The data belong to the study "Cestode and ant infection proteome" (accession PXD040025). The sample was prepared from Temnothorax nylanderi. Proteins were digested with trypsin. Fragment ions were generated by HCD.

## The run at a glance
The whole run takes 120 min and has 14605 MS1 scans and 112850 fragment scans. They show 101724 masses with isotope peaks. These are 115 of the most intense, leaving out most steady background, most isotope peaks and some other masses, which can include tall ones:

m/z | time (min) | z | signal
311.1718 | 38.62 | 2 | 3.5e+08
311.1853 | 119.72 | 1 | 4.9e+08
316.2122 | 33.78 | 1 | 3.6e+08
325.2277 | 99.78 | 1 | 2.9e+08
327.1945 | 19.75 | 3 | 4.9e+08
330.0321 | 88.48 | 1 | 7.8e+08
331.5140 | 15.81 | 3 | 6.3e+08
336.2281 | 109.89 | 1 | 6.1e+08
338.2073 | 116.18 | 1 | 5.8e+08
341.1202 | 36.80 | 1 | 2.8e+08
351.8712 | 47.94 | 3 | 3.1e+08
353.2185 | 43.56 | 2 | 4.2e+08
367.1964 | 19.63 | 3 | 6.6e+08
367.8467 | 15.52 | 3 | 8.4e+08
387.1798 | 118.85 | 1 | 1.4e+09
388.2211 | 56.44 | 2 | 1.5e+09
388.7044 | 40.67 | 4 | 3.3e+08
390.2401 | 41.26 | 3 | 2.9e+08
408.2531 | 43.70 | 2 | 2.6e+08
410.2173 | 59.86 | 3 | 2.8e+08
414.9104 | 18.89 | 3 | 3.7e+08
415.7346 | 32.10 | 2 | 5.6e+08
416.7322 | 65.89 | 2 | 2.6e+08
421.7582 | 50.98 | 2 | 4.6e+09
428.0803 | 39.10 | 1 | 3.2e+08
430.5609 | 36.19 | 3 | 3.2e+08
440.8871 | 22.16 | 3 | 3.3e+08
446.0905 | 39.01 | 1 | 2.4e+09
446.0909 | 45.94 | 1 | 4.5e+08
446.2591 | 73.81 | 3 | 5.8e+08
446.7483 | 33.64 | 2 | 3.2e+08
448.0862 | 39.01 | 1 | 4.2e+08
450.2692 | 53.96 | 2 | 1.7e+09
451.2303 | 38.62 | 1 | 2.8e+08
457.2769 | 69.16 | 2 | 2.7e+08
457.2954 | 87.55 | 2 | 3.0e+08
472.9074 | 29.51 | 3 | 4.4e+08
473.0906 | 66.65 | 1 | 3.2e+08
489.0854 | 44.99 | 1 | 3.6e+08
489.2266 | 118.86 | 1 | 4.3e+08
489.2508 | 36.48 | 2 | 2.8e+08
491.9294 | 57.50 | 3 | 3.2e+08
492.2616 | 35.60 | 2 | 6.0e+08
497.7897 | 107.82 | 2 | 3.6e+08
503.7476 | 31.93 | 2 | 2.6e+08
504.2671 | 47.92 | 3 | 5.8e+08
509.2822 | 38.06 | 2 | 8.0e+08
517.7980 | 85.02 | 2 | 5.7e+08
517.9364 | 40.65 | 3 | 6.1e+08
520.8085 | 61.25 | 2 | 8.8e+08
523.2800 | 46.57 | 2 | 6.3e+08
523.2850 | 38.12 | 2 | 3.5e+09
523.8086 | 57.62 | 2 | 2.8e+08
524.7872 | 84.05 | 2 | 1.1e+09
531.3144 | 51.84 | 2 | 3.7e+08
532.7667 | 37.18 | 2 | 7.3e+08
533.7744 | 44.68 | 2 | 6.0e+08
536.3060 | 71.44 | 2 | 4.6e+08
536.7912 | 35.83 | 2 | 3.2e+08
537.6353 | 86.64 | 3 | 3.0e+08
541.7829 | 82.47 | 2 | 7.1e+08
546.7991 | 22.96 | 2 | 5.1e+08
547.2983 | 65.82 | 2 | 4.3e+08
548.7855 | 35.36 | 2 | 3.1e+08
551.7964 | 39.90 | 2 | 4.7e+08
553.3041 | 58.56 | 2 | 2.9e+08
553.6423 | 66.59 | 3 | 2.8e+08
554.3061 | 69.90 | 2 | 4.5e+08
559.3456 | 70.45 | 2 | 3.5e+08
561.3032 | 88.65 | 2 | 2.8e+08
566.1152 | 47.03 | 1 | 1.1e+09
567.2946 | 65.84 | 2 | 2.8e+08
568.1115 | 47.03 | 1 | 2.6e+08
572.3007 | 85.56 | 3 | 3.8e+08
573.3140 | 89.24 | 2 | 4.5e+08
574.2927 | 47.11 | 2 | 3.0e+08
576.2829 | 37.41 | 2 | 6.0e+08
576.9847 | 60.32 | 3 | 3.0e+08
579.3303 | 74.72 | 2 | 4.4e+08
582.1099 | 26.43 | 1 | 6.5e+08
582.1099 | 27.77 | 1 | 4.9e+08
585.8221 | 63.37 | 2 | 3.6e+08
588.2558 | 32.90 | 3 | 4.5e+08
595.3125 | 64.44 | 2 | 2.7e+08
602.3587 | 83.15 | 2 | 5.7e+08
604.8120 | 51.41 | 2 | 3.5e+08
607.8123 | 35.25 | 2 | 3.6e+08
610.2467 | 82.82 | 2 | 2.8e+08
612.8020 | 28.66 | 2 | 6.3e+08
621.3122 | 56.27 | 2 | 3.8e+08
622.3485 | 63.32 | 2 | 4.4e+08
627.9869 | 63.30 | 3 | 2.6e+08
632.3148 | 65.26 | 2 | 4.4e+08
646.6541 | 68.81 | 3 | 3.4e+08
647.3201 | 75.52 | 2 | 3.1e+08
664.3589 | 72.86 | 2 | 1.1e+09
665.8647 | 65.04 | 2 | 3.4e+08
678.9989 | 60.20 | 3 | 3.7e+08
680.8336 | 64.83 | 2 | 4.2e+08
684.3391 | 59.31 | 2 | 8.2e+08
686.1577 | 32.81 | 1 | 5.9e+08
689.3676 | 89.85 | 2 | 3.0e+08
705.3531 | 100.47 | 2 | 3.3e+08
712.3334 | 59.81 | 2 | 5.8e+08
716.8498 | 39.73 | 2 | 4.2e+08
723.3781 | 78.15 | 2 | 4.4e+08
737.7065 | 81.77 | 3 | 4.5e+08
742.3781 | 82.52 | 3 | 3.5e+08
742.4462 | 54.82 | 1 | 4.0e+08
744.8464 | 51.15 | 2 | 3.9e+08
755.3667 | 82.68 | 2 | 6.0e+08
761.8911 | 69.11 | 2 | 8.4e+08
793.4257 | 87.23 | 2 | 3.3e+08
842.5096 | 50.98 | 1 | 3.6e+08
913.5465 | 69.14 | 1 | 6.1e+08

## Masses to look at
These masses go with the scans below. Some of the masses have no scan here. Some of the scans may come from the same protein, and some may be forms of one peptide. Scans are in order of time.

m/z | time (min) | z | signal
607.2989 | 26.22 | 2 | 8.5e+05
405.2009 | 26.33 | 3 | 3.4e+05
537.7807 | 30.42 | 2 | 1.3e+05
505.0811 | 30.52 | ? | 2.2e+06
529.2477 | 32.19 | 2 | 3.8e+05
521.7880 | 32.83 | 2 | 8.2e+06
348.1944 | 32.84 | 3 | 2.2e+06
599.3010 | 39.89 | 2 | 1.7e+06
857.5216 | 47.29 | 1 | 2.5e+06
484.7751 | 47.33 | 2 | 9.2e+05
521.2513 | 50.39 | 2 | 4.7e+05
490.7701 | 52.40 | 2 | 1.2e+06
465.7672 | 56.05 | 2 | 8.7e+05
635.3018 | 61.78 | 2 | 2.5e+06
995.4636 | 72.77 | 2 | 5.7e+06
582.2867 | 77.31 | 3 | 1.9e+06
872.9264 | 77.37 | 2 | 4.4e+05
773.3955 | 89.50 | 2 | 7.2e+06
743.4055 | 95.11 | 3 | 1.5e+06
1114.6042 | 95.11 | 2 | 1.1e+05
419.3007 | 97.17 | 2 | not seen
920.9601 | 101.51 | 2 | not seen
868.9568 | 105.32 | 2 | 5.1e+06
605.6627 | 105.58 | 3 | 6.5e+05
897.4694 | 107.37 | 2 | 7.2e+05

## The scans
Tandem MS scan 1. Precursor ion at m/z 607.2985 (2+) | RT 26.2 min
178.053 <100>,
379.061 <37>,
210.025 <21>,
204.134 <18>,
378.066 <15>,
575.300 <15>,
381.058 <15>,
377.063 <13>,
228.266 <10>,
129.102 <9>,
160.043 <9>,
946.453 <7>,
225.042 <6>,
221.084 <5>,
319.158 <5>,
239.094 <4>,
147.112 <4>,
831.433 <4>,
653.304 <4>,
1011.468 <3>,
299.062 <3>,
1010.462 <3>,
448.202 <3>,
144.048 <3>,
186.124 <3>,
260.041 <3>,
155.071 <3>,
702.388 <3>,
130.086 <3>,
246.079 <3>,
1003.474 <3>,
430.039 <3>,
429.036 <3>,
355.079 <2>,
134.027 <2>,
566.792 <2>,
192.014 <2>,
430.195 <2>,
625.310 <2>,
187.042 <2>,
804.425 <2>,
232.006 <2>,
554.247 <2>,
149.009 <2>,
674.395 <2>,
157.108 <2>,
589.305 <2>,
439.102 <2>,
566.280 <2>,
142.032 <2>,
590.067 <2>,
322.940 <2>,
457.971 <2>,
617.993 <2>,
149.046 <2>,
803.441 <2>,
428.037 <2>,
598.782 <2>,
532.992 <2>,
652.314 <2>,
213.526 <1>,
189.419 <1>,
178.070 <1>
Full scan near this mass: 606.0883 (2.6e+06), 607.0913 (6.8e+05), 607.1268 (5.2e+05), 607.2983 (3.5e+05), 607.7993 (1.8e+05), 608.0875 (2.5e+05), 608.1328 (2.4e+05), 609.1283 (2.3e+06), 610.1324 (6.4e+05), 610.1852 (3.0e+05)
Peaks accounted for: y1 +K 147.112, y2 +G 204.134, y3 +D 319.158, y4 +E 448.202, b4 554.247, b5 +V 653.304, b8 +IED 1010.462, y1-H2O 129.102, y1-NH3 130.086, y2-H2O 186.124, y4-H2O 430.195, b5-CH4SO 589.305, b6-CH4SO 702.388, b7-CH4SO 831.433, a5 625.310, precursor-CH4SO++ 575.300, precursor-NH3++ 598.782, b8 M+1 1011.468
Assignment: RYSM[Oxidation]VIEDGK
Confidence: fairly high
Protein: Peroxiredoxin-5, mitochondrial (DBV15_02351, A0A4S2JXU9, Temnothorax longispinosus)

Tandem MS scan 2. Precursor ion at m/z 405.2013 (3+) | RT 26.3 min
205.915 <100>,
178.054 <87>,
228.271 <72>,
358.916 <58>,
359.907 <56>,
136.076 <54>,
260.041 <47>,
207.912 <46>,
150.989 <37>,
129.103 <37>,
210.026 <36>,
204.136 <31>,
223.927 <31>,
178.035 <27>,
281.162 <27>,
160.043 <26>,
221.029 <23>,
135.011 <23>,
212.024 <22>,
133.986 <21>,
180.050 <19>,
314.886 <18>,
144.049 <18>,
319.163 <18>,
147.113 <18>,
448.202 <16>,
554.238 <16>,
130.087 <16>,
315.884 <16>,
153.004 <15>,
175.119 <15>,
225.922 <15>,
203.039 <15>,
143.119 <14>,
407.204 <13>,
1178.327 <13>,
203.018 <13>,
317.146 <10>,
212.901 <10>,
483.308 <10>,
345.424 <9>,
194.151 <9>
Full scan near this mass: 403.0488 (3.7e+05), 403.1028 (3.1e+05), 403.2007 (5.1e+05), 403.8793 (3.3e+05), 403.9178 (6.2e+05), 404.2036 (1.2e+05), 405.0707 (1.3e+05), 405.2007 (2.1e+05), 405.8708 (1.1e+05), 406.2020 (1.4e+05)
Same neutral mass as scan 1, in a different charge state and at about the same time. Recurring here: scan 1's b4, y1, y2, y3 and y4.
Peaks accounted for: y1 +K 147.113, y2 +G 204.136, y3 +D 319.163, y4 +E 448.202, b3 +RYS 407.204, b4 +M[Oxidation] 554.238, y1-H2O 129.103, y1-NH3 130.087, imm Y 136.076
Assignment: RYSM[Oxidation]VIEDGK
Confidence: high
Protein: Peroxiredoxin-5, mitochondrial (DBV15_02351, A0A4S2JXU9, Temnothorax longispinosus)

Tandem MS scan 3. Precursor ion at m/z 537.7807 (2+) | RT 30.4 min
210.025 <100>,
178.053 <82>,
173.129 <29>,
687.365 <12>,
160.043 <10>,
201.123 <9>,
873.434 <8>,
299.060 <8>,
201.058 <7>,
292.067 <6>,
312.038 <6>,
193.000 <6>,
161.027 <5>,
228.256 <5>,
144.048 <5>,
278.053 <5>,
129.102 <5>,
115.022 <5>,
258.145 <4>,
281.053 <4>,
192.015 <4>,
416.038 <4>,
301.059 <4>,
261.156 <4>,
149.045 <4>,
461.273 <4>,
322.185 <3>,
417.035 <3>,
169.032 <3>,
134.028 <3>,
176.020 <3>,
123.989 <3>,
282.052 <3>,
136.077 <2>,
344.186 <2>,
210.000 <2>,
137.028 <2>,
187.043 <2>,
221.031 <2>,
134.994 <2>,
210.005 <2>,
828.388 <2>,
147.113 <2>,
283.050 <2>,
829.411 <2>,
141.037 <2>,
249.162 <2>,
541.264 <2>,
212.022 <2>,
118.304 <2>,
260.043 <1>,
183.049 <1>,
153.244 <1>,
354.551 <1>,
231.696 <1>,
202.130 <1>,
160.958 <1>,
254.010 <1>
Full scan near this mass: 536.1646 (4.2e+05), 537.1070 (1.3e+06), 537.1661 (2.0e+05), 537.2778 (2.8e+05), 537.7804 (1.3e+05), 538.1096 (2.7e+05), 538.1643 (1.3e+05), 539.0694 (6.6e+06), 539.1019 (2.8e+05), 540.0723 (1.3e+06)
Peaks accounted for: y1 +K 147.113, y4 +SQV 461.273, y6 +PE 687.365, y6++ 344.186, y8 +GE 873.434, b2 +SI 201.123, b3 +G 258.145, b8 828.388, y1-H2O 129.102, a2 173.129
Assignment: SIGEPESQVK at M+1
Confidence: medium
Protein: Mucin-17 (LOC112459494, A0A6J1QFA5, Temnothorax curvispinosus), if the peptide is right

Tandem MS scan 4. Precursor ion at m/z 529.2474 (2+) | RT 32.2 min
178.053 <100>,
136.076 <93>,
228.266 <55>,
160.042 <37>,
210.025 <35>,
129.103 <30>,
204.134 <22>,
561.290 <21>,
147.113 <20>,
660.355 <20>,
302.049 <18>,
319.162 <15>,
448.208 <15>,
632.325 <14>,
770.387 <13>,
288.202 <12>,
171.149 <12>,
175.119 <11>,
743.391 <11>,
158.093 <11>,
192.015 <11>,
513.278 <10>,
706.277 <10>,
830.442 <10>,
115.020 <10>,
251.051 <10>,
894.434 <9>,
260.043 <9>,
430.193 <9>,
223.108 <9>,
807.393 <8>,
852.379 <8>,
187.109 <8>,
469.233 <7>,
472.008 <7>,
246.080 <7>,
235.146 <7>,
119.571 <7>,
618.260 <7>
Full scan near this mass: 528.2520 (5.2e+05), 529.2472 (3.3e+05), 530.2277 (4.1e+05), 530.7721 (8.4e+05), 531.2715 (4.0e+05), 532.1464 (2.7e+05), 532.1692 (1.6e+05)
Against scan 2, this peptide measures about 156.10 Da lighter. Recurring here: scan 2's y1, y2, y3 and y4.
Peaks accounted for: y1 +K 147.113, y2 +G 204.134, y3 +D 319.162, y4 +E 448.208, y5 +I 561.290, y6 +V 660.355, y7 +M[Oxidation] 807.393, y8 +S 894.434, y1-H2O 129.103, y2-NH3 187.109, y4-H2O 430.193, y7-CH4SO 743.391, a2 223.108, imm Y 136.076
Assignment: YSM[Oxidation]VIEDGK
Confidence: high
Protein: Peroxiredoxin-5, mitochondrial (DBV15_02351, A0A4S2JXU9, Temnothorax longispinosus)

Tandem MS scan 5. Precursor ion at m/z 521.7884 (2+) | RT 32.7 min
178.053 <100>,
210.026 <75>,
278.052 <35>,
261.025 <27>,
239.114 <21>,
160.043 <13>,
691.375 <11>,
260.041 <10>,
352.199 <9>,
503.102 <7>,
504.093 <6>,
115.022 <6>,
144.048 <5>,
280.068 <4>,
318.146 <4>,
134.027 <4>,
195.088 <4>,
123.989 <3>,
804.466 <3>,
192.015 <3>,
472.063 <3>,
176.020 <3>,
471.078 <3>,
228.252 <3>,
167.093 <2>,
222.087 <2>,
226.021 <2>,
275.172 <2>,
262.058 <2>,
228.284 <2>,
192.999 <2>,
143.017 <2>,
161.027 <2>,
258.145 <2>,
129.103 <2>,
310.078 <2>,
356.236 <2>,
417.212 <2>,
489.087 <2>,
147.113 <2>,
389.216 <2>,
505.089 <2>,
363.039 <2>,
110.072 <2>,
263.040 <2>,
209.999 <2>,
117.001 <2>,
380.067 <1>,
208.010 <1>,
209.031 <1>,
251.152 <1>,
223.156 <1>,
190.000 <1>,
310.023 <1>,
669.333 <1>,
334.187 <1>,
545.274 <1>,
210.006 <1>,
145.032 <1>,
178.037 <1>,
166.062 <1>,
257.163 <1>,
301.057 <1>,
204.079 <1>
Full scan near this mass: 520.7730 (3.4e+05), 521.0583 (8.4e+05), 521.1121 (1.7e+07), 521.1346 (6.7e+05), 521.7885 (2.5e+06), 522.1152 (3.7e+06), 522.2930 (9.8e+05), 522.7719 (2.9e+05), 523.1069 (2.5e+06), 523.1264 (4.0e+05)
Peaks accounted for: y1 +K 147.113, y2 +Q 275.172, y6 691.375, y7 +L 804.466, b2 +TH 239.114, b3 +L 352.199, b6 +PGY 669.333, y1-H2O 129.103, y2-H2O 257.163, y2-NH3 258.145, b3-H2O 334.187, imm H 110.072
Assignment: THLPGYVQK
Confidence: fairly high
Protein: Peroxiredoxin-5, mitochondrial (DBV15_02351, A0A4S2JXU9, Temnothorax longispinosus)

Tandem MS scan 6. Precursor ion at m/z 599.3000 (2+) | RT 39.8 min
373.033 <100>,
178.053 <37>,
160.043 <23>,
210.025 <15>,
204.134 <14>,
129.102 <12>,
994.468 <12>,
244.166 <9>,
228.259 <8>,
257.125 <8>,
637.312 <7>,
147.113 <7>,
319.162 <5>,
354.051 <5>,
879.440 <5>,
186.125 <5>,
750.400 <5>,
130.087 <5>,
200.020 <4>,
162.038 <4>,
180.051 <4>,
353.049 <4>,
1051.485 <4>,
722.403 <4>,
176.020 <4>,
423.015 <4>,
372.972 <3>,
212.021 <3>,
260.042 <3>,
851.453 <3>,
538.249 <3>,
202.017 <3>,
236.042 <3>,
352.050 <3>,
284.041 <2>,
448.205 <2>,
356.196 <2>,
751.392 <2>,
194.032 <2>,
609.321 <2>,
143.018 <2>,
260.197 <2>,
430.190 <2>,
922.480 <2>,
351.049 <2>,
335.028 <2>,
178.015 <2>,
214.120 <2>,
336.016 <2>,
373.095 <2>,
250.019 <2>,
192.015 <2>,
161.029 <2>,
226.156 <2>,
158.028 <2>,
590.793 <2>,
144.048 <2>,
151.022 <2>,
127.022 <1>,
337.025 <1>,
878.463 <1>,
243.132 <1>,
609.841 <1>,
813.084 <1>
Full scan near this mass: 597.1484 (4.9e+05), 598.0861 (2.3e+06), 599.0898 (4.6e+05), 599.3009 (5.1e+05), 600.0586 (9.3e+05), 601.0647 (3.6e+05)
Against scan 2, the neutral mass is about 16.00 Da lighter. Recurring here: scan 2's y1, y2, y3 and y4. Shifted by that mass: scan 2's b4 to 538.249.
Peaks accounted for: y1 +K 147.113, y2 +G 204.134, y3 +D 319.162, y4 +E 448.205, b4 538.249, b5 +V 637.312, b6 +I 750.400, b7 +E 879.440, b8 +D 994.468, b9 +G 1051.485, y1-H2O 129.102, y1-NH3 130.087, y2-H2O 186.125, y4-H2O 430.190, a5 609.321, a6 722.403, precursor-NH3++ 590.793
Assignment: RYSMVIEDGK
Confidence: high
Protein: Peroxiredoxin-5, mitochondrial (DBV15_02351, A0A4S2JXU9, Temnothorax longispinosus)

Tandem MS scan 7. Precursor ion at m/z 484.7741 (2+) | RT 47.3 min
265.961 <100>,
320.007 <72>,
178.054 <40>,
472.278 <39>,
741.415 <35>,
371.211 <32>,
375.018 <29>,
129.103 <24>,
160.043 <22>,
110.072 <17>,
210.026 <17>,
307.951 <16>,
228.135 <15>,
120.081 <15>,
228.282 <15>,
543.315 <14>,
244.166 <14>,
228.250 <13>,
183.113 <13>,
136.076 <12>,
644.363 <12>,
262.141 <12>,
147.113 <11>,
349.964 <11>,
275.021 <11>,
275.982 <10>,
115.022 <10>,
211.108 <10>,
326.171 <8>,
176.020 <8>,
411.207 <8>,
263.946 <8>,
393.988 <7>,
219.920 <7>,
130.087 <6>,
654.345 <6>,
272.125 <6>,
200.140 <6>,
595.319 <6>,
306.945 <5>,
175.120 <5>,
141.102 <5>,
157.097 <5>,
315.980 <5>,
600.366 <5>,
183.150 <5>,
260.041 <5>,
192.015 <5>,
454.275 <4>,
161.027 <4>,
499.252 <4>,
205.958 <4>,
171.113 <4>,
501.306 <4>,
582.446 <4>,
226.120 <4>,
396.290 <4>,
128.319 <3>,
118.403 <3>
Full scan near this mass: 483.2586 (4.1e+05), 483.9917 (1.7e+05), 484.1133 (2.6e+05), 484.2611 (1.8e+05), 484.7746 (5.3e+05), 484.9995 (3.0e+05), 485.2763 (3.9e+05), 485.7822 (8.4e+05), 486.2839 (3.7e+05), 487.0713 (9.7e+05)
Peaks accounted for: y1 +K 147.113, y2 +D 262.141, y4 +PL 472.278, y5 +A 543.315, y6 +T 644.363, y7 +P 741.415, y7++ 371.211, b2 +IN 228.135, y1-H2O 129.103, y1-NH3 130.087, b2-NH3 211.108, a2 200.140, internal-PLD 326.171
Assignment: INPTAPLDK
Confidence: high
Protein: S-(hydroxymethyl)glutathione dehydrogenase (LOC112460439, A0A6J1QEW6, Temnothorax curvispinosus)

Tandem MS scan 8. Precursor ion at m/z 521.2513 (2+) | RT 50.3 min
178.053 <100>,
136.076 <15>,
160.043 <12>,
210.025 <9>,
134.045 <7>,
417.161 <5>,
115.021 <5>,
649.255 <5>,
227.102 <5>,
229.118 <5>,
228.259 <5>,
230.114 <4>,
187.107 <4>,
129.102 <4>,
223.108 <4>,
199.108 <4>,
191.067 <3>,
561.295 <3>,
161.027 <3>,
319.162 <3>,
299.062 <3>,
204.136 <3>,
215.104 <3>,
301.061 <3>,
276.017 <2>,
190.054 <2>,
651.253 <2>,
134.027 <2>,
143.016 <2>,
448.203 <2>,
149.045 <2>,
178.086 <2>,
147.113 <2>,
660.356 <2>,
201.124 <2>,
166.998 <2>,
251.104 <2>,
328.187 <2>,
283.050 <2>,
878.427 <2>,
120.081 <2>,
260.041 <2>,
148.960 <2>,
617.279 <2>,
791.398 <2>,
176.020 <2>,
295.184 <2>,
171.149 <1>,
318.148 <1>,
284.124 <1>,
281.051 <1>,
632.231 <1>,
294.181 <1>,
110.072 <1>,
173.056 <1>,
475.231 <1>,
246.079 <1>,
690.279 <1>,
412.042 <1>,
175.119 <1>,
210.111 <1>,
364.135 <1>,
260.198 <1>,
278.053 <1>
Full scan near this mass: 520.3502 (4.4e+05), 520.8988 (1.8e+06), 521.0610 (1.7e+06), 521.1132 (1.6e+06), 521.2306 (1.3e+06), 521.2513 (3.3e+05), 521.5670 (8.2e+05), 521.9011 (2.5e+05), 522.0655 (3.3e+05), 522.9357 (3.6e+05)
Compared with scan 4, the neutral mass is about 15.99 Da lighter. Shared peaks include scan 4's y1, y2, y3, y4, y5 and y6. Moved by the same mass: scan 4's y7 to 791.398, y8 to 878.427.
Peaks accounted for: y1 +K 147.113, y2 +G 204.136, y3 +D 319.162, y4 +E 448.203, y5 +I 561.295, y6 +V 660.356, y7 +M 791.398, y8 +S 878.427, b2 +YS 251.104, y1-H2O 129.102, y2-NH3 187.107, b3-H2O 364.135, a2 223.108, imm Y 136.076
Assignment: YSMVIEDGK
Confidence: high
Protein: Peroxiredoxin-5, mitochondrial (DBV15_02351, A0A4S2JXU9, Temnothorax longispinosus)

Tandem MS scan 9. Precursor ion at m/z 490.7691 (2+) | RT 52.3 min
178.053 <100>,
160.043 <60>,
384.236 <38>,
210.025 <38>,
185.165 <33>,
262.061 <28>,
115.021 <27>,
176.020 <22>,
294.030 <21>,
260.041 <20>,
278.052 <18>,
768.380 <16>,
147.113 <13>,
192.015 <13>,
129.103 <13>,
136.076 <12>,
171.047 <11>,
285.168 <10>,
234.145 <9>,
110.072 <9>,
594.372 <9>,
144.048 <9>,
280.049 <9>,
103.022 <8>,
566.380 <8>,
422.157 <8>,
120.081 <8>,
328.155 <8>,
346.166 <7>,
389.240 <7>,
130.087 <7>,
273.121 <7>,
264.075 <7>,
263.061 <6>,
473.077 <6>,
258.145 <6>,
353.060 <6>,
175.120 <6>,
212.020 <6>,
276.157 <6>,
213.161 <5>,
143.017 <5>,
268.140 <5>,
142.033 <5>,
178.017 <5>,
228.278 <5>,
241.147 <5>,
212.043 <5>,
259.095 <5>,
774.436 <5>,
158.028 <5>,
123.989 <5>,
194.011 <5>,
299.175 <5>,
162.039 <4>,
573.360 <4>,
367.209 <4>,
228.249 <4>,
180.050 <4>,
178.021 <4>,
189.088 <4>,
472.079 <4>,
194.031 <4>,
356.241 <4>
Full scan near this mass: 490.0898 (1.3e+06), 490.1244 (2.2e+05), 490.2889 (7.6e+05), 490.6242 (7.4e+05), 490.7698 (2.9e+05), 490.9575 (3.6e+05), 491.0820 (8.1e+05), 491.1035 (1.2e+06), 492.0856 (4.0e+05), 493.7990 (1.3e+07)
Peaks accounted for: y1 +K 147.113, y2 +S 234.145, y6 768.380, b2 +LV 213.161, y1-H2O 129.103, y1-NH3 130.087, a2 185.165, imm Y 136.076
Assignment: LVEEYLSK
Confidence: fairly high
Protein: S-(hydroxymethyl)glutathione dehydrogenase (LOC112460439, A0A6J1QEW6, Temnothorax curvispinosus)

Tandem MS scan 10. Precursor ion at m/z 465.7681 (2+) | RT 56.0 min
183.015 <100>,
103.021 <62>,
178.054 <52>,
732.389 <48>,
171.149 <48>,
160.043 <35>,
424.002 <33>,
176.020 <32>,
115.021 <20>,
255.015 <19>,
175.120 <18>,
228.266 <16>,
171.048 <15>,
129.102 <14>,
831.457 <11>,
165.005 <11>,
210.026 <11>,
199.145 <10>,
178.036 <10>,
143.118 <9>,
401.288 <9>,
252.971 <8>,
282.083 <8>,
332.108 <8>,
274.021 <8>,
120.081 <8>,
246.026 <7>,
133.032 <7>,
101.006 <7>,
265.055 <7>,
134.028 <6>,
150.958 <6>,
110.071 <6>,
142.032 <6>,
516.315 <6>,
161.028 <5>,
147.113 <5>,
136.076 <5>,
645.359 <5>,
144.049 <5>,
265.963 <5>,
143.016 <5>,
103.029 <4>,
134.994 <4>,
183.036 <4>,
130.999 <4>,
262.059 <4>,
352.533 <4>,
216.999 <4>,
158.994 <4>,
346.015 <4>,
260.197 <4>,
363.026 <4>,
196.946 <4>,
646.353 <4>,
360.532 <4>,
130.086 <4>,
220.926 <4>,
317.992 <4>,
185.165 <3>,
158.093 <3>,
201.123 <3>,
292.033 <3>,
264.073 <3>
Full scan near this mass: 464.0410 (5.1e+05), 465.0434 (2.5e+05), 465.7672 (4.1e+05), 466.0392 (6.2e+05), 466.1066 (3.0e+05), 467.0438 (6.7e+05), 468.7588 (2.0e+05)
Peaks accounted for: y1 +R 175.120, y3 +LL 401.288, y4 +D 516.315, y5 +E 645.359, y6 +S 732.389, y7 +V 831.457, b2 +VV 199.145, y1-NH3 158.093, a2 171.149
Assignment: VVSEDLLR
Confidence: high
Protein: Mucin-17 (LOC112459494, A0A6J1QFA5, Temnothorax curvispinosus)

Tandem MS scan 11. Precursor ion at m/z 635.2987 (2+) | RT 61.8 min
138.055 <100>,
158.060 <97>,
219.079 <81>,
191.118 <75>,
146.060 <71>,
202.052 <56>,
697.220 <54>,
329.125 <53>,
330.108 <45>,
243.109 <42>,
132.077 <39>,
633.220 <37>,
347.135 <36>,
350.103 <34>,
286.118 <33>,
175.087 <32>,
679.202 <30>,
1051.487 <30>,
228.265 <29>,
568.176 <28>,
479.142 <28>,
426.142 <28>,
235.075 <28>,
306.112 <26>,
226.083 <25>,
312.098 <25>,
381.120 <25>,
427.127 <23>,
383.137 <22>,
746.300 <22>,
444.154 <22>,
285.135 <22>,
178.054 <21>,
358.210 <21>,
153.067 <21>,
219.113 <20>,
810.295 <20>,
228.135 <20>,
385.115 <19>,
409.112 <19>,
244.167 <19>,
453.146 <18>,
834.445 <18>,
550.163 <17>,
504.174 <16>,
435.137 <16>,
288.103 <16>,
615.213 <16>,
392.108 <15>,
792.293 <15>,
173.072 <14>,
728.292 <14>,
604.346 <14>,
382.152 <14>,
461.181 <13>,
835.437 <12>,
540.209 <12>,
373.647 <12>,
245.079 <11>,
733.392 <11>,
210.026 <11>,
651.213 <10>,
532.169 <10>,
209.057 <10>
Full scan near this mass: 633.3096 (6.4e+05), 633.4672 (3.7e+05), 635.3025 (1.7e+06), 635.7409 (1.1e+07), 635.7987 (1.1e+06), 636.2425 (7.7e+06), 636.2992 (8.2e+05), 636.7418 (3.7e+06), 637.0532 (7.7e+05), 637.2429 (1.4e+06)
Peaks accounted for: y2 +PK 244.167, y3 +N 358.210, y5 +FV 604.346, y6 +E 733.392, y7 +T 834.445, y9 +GC[Carbamidomethyl] 1051.487, b2 +AF 219.113, a2 191.118
Assignment: AFGC[Carbamidomethyl]TEFVNPK
Confidence: fairly high
Protein: S-(hydroxymethyl)glutathione dehydrogenase (LOC112460439, A0A6J1QEW6, Temnothorax curvispinosus)

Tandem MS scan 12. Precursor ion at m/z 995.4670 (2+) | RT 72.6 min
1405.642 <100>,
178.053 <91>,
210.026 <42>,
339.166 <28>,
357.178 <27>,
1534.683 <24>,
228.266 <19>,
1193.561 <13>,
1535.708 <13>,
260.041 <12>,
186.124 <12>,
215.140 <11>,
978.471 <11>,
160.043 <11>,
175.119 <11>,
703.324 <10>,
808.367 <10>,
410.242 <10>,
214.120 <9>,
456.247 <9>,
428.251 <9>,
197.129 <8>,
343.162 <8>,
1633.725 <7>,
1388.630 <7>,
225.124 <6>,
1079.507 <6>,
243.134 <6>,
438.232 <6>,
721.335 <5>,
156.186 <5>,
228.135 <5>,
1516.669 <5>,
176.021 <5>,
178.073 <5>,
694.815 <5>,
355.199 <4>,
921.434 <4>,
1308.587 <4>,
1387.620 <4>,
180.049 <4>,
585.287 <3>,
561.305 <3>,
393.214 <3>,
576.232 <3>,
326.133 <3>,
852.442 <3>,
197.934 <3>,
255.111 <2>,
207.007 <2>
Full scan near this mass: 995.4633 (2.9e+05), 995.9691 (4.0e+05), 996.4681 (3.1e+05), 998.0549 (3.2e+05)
Peaks accounted for: y1 +R 175.119, y5 561.305, y6 +C[Carbamidomethyl] 721.335, y7 +S 808.367, y9 +GL 978.471, y10 +T 1079.507, y11 +N 1193.561, y12 +D 1308.587, y13 +P 1405.642, y13++ 703.324, y14 +E 1534.683, b2 +EI 243.134, b3 +N 357.178, b4 +V 456.247, b5 +E 585.287, b14 1516.669, y13-H2O 1387.620, y13-NH3++ 694.815, b2-H2O 225.124, b3-H2O 339.166, b4-H2O 438.232, a2 215.140, a4 428.251, internal-NV-CO 186.124, internal-NV 214.120, internal-IN 228.135, internal-NVE 343.162, y13-H2O M+1 1388.630
Assignment: EINVEPDNTGLSC[Carbamidomethyl]SLADR
Confidence: high
Protein: Peroxiredoxin-5, mitochondrial (DBV15_02351, A0A4S2JXU9, Temnothorax longispinosus)

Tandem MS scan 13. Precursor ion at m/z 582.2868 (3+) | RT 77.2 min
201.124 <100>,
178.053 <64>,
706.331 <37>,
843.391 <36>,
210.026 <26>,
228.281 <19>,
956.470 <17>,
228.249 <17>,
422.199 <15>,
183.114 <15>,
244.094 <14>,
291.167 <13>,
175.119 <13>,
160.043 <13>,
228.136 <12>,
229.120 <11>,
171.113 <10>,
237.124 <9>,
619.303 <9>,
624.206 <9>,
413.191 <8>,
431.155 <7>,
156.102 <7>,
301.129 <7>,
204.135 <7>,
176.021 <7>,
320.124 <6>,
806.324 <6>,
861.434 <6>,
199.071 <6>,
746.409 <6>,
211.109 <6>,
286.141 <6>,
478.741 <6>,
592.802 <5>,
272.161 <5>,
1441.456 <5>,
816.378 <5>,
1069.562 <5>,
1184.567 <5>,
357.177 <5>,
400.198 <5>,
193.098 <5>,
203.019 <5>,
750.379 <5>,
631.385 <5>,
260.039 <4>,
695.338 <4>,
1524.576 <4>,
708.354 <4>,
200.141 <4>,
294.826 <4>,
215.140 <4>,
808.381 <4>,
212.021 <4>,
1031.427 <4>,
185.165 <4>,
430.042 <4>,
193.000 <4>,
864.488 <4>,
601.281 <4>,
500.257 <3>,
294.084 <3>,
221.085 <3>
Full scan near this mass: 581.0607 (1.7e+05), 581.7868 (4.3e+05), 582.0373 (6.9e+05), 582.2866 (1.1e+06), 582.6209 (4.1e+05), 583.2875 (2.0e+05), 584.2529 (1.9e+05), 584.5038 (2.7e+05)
Peaks accounted for: y1 +R 175.119, y5 619.303, y6 +S 706.331, y7 +H 843.391, y7++ 422.199, y8 +L 956.470, y8++ 478.741, y9 +I 1069.562, y10 +D 1184.567, y10++ 592.802, y14++ 816.378, b2 +IN 228.136, b3 +E 357.177, y7-H2O++ 413.191, b2-NH3 211.109, a2 200.141, internal-GFD 320.124
Assignment: INEGFDILHSGNC[Carbamidomethyl]LR
Confidence: high
Protein: S-(hydroxymethyl)glutathione dehydrogenase (LOC112460439, A0A6J1QEW6, Temnothorax curvispinosus)

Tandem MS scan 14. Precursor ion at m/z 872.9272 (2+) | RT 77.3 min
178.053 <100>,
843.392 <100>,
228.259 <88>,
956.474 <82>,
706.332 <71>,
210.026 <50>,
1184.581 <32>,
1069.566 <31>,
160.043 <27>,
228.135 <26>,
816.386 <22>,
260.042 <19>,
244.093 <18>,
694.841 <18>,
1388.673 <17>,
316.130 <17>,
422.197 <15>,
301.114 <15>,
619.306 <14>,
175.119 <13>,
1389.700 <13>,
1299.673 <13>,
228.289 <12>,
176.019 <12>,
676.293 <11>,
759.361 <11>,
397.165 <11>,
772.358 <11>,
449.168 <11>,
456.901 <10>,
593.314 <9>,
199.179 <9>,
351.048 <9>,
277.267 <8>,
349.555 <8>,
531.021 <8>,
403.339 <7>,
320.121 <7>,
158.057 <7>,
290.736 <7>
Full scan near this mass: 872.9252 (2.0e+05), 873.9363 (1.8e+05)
The same neutral mass as scan 13, at another charge and at about the same time. Shared peaks include scan 13's y5, y6, y7, y7++, y8, y9, y10 and y14++.
Peaks accounted for: y1 +R 175.119, y5 619.306, y6 +S 706.332, y7 +H 843.392, y7++ 422.197, y8 +L 956.474, y9 +I 1069.566, y10 +D 1184.581, y12 +GF 1388.673, y12++ 694.841, y13++ +E 759.361, y14++ +N 816.386, b2 +IN 228.135, b6 676.293, b7-NH3 772.358, internal-NE 244.093, internal-NEG 301.114, internal-EGFD 449.168
Assignment: INEGFDILHSGNC[Carbamidomethyl]LR
Confidence: high
Protein: S-(hydroxymethyl)glutathione dehydrogenase (LOC112460439, A0A6J1QEW6, Temnothorax curvispinosus)

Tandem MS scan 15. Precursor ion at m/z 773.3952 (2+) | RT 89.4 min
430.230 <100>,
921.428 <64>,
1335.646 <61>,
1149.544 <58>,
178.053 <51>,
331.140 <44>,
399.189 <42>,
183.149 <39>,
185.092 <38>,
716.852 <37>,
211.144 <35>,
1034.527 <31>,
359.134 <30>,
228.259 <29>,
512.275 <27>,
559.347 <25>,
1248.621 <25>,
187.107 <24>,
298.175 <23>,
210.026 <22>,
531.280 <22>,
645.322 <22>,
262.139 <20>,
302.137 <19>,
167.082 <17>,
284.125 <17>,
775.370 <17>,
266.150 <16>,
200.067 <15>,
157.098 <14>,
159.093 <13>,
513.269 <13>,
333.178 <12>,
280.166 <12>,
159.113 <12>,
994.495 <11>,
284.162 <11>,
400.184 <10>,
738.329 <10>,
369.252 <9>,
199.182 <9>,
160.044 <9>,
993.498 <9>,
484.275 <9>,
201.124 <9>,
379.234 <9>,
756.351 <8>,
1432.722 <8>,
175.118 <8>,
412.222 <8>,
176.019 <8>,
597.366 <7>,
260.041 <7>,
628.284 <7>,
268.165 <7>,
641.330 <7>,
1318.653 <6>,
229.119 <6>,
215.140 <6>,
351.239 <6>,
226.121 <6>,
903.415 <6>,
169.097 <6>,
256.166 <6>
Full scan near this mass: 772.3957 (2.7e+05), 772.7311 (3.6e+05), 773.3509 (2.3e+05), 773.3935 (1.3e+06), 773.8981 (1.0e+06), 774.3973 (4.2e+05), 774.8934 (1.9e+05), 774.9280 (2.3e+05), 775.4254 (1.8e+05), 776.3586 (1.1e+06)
Peaks accounted for: y2 +DK 262.139, y3 +A 333.178, y4 +P 430.230, y5 +T 531.280, y6 +N 645.322, y8 +FE 921.428, y9 +L 1034.527, y10 +D 1149.544, y11 +V 1248.621, y12 +S 1335.646, y13 +P 1432.722, y13++ 716.852, b2 +LP 211.144, b3 +S 298.175, b5 +VD 512.275, y4-H2O 412.222, y5-H2O 513.269, y6-NH3 628.284, y7-H2O 756.351, y8-H2O 903.415, b3-H2O 280.166, b4-H2O 379.234, a2 183.149, a5 484.275, internal-PS-CO 157.098, internal-SV-CO 159.113, internal-PS-H2O 167.082, internal-PA 169.097, internal-PS 185.092, internal-SV 187.107, internal-DL-CO 201.124, internal-DL 229.119, internal-PSV-H2O 266.150, internal-PAD 284.125, internal-PSV 284.162, internal-SVD 302.137, internal-PSVD 399.189
Assignment: LPSVDLFENTPADK
Confidence: high
Protein: Peroxiredoxin-5, mitochondrial (DBV15_02351, A0A4S2JXU9, Temnothorax longispinosus)

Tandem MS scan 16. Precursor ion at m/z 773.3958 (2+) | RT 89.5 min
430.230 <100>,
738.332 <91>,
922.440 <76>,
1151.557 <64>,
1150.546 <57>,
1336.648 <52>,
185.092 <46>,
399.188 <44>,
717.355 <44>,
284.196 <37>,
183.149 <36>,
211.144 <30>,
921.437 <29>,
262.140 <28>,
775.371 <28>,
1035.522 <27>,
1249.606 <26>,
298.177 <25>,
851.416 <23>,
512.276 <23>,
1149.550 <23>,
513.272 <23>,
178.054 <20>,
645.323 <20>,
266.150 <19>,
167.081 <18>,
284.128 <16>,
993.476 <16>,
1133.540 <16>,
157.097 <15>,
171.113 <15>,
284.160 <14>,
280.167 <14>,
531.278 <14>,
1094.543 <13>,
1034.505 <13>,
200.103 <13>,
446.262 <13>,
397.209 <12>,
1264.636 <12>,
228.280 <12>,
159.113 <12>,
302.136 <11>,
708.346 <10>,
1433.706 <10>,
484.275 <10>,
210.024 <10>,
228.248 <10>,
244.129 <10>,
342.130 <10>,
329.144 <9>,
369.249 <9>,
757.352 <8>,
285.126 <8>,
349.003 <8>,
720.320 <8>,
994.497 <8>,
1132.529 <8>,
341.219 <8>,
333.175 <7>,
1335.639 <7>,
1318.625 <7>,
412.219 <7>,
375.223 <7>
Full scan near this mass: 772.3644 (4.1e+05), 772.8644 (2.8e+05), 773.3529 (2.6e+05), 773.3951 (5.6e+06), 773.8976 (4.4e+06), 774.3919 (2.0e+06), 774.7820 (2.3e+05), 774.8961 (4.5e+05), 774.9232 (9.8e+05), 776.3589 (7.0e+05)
The same precursor as scan 15 and at about the same time. Recurring here: scan 15's y3, y4, y5, y6, y8, y9, y10 and y12.
Peaks accounted for: y2 +DK 262.140, y3 +A 333.175, y4 +P 430.230, y5 +T 531.278, y6 +N 645.323, y8 +FE 921.437, y9 +L 1034.505, y10 +D 1149.550, y12 +SV 1335.639, b2 +LP 211.144, b3 +S 298.177, b5 +VD 512.276, y2-H2O 244.129, y4-H2O 412.219, y5-H2O 513.272, y10-NH3 1132.529, y12-NH3 1318.625, y13-NH3++ 708.346, b3-H2O 280.167, a2 183.149, a5 484.275, internal-PSV-H2O 266.150, internal-PSV 284.160, internal-SVD 302.136, internal-PSVD 399.188
Assignment: LPSVDLFENTPADK
Confidence: high
Protein: Peroxiredoxin-5, mitochondrial (DBV15_02351, A0A4S2JXU9, Temnothorax longispinosus)

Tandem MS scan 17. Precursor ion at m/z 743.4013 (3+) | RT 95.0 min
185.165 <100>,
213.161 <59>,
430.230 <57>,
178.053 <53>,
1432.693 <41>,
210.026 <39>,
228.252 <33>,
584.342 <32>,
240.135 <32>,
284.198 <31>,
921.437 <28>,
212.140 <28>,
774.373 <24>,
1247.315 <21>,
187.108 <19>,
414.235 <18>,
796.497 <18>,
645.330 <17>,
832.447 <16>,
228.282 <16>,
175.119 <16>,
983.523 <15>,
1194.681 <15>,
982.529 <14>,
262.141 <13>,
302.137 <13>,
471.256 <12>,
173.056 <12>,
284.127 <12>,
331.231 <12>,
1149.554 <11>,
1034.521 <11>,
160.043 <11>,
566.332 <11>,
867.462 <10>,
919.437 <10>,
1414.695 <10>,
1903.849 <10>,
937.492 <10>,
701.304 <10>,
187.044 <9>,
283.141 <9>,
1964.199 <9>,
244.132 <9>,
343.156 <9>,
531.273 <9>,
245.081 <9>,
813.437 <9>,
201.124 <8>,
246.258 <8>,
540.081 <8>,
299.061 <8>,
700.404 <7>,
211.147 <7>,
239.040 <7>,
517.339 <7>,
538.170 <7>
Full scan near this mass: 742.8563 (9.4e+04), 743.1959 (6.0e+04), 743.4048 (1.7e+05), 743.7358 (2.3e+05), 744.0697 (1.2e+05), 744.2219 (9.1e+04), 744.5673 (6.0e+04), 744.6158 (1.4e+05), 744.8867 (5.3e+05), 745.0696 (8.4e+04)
Compared with scan 16, the neutral mass is about 682.41 Da heavier. Shared peaks include scan 16's y2, y4, y5, y6, y8, y9 and y10. Shifted by that mass: that scan's b5 to 1194.681 (b12 here).
Peaks accounted for: y2 +DK 262.141, y4 +PA 430.230, y5 +T 531.273, y6 +N 645.330, y7 +E 774.373, y8 +F 921.437, y9 +L 1034.521, y10 +D 1149.554, y13 +PSV 1432.693, b2 +VI 213.161, b3 +A 284.198, b8 796.497, b12 1194.681, y2-H2O 244.132, y13-H2O 1414.695, a2 185.165, internal-GD 173.056, internal-SV 187.108, internal-LP 211.147, internal-PAD 284.127, internal-SVD 302.137, internal-GDKL 414.235
Assignment: VIAVGDKLPSVDLFENTPADK
Confidence: high
Protein: Peroxiredoxin-5, mitochondrial (DBV15_02351, A0A4S2JXU9, Temnothorax longispinosus)

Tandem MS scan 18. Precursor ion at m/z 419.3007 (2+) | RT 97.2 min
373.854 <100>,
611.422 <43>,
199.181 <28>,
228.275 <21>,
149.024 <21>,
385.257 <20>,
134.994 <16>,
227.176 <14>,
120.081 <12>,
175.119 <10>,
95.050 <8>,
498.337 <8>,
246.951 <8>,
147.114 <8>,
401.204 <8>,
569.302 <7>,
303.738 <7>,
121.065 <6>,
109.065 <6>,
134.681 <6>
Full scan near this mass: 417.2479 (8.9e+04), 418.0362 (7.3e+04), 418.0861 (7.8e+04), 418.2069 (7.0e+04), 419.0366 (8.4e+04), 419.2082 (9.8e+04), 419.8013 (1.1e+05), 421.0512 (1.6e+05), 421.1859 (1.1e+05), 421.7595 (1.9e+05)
Peaks accounted for: y1 +R 175.119, y3 +PI 385.257, y4 +L 498.337, y5 +L 611.422, b2 +LL 227.176, a2 199.181
Assignment: LLLLPIR
Confidence: very low
Could also be: LLLIPLR (very low); ILLLPIR (very low)
Leucine and isoleucine cannot be told apart here.
Protein: Circadian clock-controlled protein (LOC112458368, A0A6J1Q6A9, Temnothorax curvispinosus)

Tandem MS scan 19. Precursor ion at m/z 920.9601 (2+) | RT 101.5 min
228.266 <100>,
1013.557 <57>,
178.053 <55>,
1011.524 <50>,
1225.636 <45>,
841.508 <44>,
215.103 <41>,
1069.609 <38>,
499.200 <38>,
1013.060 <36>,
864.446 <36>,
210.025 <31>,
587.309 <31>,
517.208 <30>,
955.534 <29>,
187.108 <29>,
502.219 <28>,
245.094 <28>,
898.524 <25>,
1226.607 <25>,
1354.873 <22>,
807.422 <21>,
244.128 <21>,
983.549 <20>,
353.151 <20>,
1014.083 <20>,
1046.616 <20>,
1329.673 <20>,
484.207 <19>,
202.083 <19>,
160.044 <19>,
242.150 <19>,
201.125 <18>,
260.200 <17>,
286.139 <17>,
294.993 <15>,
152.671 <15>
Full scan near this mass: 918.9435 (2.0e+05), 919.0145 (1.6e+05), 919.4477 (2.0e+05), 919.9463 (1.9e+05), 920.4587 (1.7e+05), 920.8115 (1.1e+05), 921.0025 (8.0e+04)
Peaks accounted for: y2 +IK 260.200, y7 807.422, y8 +G 864.446, y9 +F 1011.524, y11 +DV 1225.636, b2 +VD 215.103, b3 +A 286.139, b5 +TD 502.219, b5-H2O 484.207, a2 187.108
Assignment: VDATDIDVFGASNFQIK at M+1
Confidence: high
Protein: Circadian clock-controlled protein (LOC112458368, A0A6J1Q6A9, Temnothorax curvispinosus)

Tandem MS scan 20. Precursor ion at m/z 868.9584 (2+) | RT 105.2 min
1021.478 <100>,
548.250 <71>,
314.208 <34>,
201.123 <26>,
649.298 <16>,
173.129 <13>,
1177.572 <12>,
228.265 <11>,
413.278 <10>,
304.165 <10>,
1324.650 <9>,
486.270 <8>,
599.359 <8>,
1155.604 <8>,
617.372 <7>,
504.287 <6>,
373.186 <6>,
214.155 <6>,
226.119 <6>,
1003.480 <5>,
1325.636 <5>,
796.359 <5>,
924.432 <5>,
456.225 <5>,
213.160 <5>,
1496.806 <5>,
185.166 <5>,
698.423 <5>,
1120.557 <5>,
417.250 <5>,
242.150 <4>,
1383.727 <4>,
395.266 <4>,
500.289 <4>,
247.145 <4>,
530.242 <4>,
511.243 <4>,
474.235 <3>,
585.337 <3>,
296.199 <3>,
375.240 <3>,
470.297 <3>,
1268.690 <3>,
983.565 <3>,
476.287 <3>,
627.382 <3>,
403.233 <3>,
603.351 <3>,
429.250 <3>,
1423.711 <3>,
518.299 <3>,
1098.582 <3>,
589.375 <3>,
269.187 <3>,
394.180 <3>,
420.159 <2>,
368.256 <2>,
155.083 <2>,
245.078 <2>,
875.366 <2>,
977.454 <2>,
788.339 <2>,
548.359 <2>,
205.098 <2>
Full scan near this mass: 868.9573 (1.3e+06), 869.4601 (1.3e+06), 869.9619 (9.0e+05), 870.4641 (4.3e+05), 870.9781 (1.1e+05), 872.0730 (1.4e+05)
Peaks accounted for: y3 +C[Carbamidomethyl]SK 394.180, y5 +PG 548.250, y6 +T 649.298, y7 +F 796.359, y9 +GA 924.432, y10 +P 1021.478, y10++ 511.243, y11 +V 1120.557, y12 +G 1177.572, y13 +F 1324.650, y14 +V 1423.711, b2 +SI 201.123, b3 +I 314.208, b4 +V 413.278, b6 +FG 617.372, y5-H2O 530.242, y10-H2O 1003.480, b3-H2O 296.199, b4-H2O 395.266, b6-H2O 599.359, b7-H2O 698.423, b13-H2O 1268.690, a2 173.129, a6 589.375, internal-PG 155.083, internal-IV-CO 185.166, internal-FG 205.098, internal-IV 213.160, internal-PGA 226.119, internal-VF 247.145, internal-VFG 304.165, internal-PGAF 373.186, internal-VFGV 403.233, internal-IVFG 417.250, internal-PGAFT 474.235
Assignment: SIIVFGVPGAFTPGC[Carbamidomethyl]SK
Confidence: high
Protein: Peroxiredoxin-5, mitochondrial (DBV15_02351, A0A4S2JXU9, Temnothorax longispinosus)

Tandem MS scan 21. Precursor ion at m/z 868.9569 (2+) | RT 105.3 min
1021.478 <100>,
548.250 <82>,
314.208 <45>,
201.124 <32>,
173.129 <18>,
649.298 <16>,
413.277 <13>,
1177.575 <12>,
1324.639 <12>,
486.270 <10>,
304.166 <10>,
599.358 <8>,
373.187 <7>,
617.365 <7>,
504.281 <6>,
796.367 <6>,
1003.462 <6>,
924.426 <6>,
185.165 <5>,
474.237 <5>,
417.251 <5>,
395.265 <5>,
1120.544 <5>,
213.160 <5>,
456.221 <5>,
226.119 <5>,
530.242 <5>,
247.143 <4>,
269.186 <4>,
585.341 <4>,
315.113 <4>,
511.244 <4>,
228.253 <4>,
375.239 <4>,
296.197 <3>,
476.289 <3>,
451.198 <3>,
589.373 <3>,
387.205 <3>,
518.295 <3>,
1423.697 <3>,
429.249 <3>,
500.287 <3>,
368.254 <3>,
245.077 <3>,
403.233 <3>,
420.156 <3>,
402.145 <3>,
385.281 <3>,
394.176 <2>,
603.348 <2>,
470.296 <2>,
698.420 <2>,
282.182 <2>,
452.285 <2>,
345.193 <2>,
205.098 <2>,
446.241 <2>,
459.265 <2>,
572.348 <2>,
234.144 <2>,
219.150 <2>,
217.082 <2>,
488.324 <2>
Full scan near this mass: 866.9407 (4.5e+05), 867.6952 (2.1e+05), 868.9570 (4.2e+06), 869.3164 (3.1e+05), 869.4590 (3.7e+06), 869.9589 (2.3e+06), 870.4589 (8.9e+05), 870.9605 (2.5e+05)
Same precursor as scan 20 and at about the same time. Recurring here: scan 20's y7, y9, y10, y10++, y11, y12, y13 and y14.
Peaks accounted for: y2 +SK 234.144, y3 +C[Carbamidomethyl] 394.176, y4 +G 451.198, y5 +P 548.250, y6 +T 649.298, y7 +F 796.367, y9 +GA 924.426, y10 +P 1021.478, y10++ 511.244, y11 +V 1120.544, y12 +G 1177.575, y13 +F 1324.639, y14 +V 1423.697, b2 +SI 201.124, b3 +I 314.208, b4 +V 413.277, b6 +FG 617.365, y5-H2O 530.242, y10-H2O 1003.462, b3-H2O 296.197, b4-H2O 395.265, b6-H2O 599.358, b7-H2O 698.420, a2 173.129, a4 385.281, a6 589.373, internal-IV-CO 185.165, internal-FG 205.098, internal-IV 213.160, internal-VF-CO 219.150, internal-PGA 226.119, internal-VF 247.143, internal-VFG 304.166, internal-PGC[Carbamidomethyl] 315.113, internal-PGAF 373.187, internal-PGC[Carbamidomethyl]S 402.145, internal-VFGV 403.233, internal-IVFG 417.251, internal-PGAFT 474.237
Assignment: SIIVFGVPGAFTPGC[Carbamidomethyl]SK
Confidence: high
Protein: Peroxiredoxin-5, mitochondrial (DBV15_02351, A0A4S2JXU9, Temnothorax longispinosus)

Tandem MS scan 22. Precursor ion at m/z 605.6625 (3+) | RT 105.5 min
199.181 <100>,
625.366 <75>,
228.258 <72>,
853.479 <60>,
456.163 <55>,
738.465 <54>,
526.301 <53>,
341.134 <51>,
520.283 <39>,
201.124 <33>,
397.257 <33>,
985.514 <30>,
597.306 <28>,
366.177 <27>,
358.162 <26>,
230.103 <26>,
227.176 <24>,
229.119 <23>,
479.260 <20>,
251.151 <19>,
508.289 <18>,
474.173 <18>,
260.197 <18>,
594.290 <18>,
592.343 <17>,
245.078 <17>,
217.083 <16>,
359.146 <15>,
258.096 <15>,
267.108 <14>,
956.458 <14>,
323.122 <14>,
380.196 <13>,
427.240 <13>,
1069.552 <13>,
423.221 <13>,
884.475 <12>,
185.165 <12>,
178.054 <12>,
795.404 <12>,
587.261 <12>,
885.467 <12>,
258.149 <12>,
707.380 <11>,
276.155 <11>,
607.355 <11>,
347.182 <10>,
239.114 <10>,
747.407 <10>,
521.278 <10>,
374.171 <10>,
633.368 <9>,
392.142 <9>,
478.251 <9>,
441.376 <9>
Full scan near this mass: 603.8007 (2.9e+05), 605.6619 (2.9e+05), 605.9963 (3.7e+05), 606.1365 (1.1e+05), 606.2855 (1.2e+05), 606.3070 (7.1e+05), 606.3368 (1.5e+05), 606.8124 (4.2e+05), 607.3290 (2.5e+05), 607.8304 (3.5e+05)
Peaks accounted for: y2 +EK 276.155, y3 +F 423.221, y4 +P 520.283, y5 +L 633.368, y6 +N 747.407, y7 +H 884.475, y8 +T 985.514, b2 +LI 227.176, y2-H2O 258.149, a2 199.181, internal-LDE 358.162, internal-PFE 374.171
Assignment: LILDEFVTHNLPFEK
Confidence: high
Protein: S-(hydroxymethyl)glutathione dehydrogenase (LOC112460439, A0A6J1QEW6, Temnothorax curvispinosus)

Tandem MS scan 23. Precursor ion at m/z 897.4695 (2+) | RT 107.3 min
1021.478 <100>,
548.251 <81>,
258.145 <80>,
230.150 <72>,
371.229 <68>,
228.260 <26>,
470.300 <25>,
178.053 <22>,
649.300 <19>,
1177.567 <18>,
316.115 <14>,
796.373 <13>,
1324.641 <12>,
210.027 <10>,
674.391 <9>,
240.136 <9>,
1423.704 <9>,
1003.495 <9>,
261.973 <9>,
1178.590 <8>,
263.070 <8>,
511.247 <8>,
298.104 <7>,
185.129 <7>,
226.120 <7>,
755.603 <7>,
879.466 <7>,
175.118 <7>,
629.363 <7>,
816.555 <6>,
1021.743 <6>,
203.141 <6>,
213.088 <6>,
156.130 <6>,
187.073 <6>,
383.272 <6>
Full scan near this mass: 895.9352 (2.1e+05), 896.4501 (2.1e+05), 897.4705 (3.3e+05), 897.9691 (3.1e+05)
Relative to scan 20, this peptide measures about 57.02 Da heavier. Shared peaks include scan 20's y5, y6, y7, y10, y10++, y12, y13 and y14. Shifted by that mass: scan 20's b2 to 258.145, b3 to 371.229, b4 to 470.300, b6 to 674.391.
Peaks accounted for: y5 548.251, y6 +T 649.300, y7 +F 796.373, y10 +PGA 1021.478, y10++ 511.247, y12 +GV 1177.567, y13 +F 1324.641, y14 +V 1423.704, b2 +[Carbamidomethyl]-SI 258.145, b3 +I 371.229, b4 +V 470.300, b6 +FG 674.391, b2-H2O 240.136, a2 230.150, internal-PGA 226.120
Assignment: [Carbamidomethyl]-SIIVFGVPGAFTPGC[Carbamidomethyl]SK
Confidence: medium
Protein: Peroxiredoxin-5, mitochondrial (DBV15_02351, A0A4S2JXU9, Temnothorax longispinosus), if the peptide is right

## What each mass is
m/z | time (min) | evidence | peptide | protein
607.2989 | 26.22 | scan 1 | RYSM[Oxidation]VIEDGK | Peroxiredoxin-5, mitochondrial (A0A4S2JXU9)
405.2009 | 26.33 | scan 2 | RYSM[Oxidation]VIEDGK | Peroxiredoxin-5, mitochondrial (A0A4S2JXU9)
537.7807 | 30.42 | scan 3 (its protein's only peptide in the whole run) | SIGEPESQVK at M+1 (uncertain) | Mucin-17 (A0A6J1QFA5), if the peptide is right (rests on one peptide)
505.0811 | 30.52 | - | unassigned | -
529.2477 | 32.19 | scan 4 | YSM[Oxidation]VIEDGK | Peroxiredoxin-5, mitochondrial (A0A4S2JXU9)
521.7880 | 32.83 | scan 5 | THLPGYVQK | Peroxiredoxin-5, mitochondrial (A0A4S2JXU9)
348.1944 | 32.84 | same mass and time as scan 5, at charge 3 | THLPGYVQK | Peroxiredoxin-5, mitochondrial (A0A4S2JXU9)
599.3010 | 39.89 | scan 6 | RYSMVIEDGK | Peroxiredoxin-5, mitochondrial (A0A4S2JXU9)
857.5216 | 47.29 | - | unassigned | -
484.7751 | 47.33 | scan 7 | INPTAPLDK | S-(hydroxymethyl)glutathione dehydrogenase (A0A6J1QEW6)
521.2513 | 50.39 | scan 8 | YSMVIEDGK | Peroxiredoxin-5, mitochondrial (A0A4S2JXU9)
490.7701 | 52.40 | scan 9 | LVEEYLSK | S-(hydroxymethyl)glutathione dehydrogenase (A0A6J1QEW6)
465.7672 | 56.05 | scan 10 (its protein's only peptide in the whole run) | VVSEDLLR | Mucin-17 (A0A6J1QFA5) (rests on one peptide)
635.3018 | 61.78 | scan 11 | AFGC[Carbamidomethyl]TEFVNPK | S-(hydroxymethyl)glutathione dehydrogenase (A0A6J1QEW6)
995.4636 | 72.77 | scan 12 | EINVEPDNTGLSC[Carbamidomethyl]SLADR | Peroxiredoxin-5, mitochondrial (A0A4S2JXU9)
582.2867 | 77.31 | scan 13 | INEGFDILHSGNC[Carbamidomethyl]LR | S-(hydroxymethyl)glutathione dehydrogenase (A0A6J1QEW6)
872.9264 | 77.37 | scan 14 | INEGFDILHSGNC[Carbamidomethyl]LR | S-(hydroxymethyl)glutathione dehydrogenase (A0A6J1QEW6)
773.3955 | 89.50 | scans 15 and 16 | LPSVDLFENTPADK | Peroxiredoxin-5, mitochondrial (A0A4S2JXU9)
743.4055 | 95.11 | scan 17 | VIAVGDKLPSVDLFENTPADK | Peroxiredoxin-5, mitochondrial (A0A4S2JXU9)
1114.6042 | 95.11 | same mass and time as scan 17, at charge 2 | VIAVGDKLPSVDLFENTPADK | Peroxiredoxin-5, mitochondrial (A0A4S2JXU9)
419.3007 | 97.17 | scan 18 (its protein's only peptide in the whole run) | LLLLPIR (I or L uncertain) | Circadian clock-controlled protein (A0A6J1Q6A9) (rests on one peptide)
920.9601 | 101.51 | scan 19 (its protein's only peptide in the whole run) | VDATDIDVFGASNFQIK at M+1 | Circadian clock-controlled protein (A0A6J1Q6A9) (rests on one peptide)
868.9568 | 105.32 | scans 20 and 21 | SIIVFGVPGAFTPGC[Carbamidomethyl]SK | Peroxiredoxin-5, mitochondrial (A0A4S2JXU9)
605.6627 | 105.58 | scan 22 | LILDEFVTHNLPFEK | S-(hydroxymethyl)glutathione dehydrogenase (A0A6J1QEW6)
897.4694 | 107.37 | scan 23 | [Carbamidomethyl]-SIIVFGVPGAFTPGC[Carbamidomethyl]SK (uncertain) | Peroxiredoxin-5, mitochondrial (A0A4S2JXU9), if the peptide is right

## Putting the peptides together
- Scans 1, 2, 4, 5, 6, 8, 12, 15, 16, 17, 20 and 21: 7 peptides of Peroxiredoxin-5, mitochondrial (DBV15_02351, A0A4S2JXU9, Temnothorax longispinosus). These scans cover residues 33-53, 65-90, 156-165 and 168-185 of its 633 residues. Scan 23 may belong here too.
- Scans 7, 9, 11, 13, 14 and 22: 5 peptides of S-(hydroxymethyl)glutathione dehydrogenase (LOC112460439, A0A6J1QEW6, Temnothorax curvispinosus). These scans cover residues 163-171, 237-247, 334-341 and 343-372 of its 377 residues.
- Scans 18 and 19: 2 peptides of Circadian clock-controlled protein (LOC112458368, A0A6J1Q6A9, Temnothorax curvispinosus). These scans cover residues 85-101 and 133-139 of its 250 residues.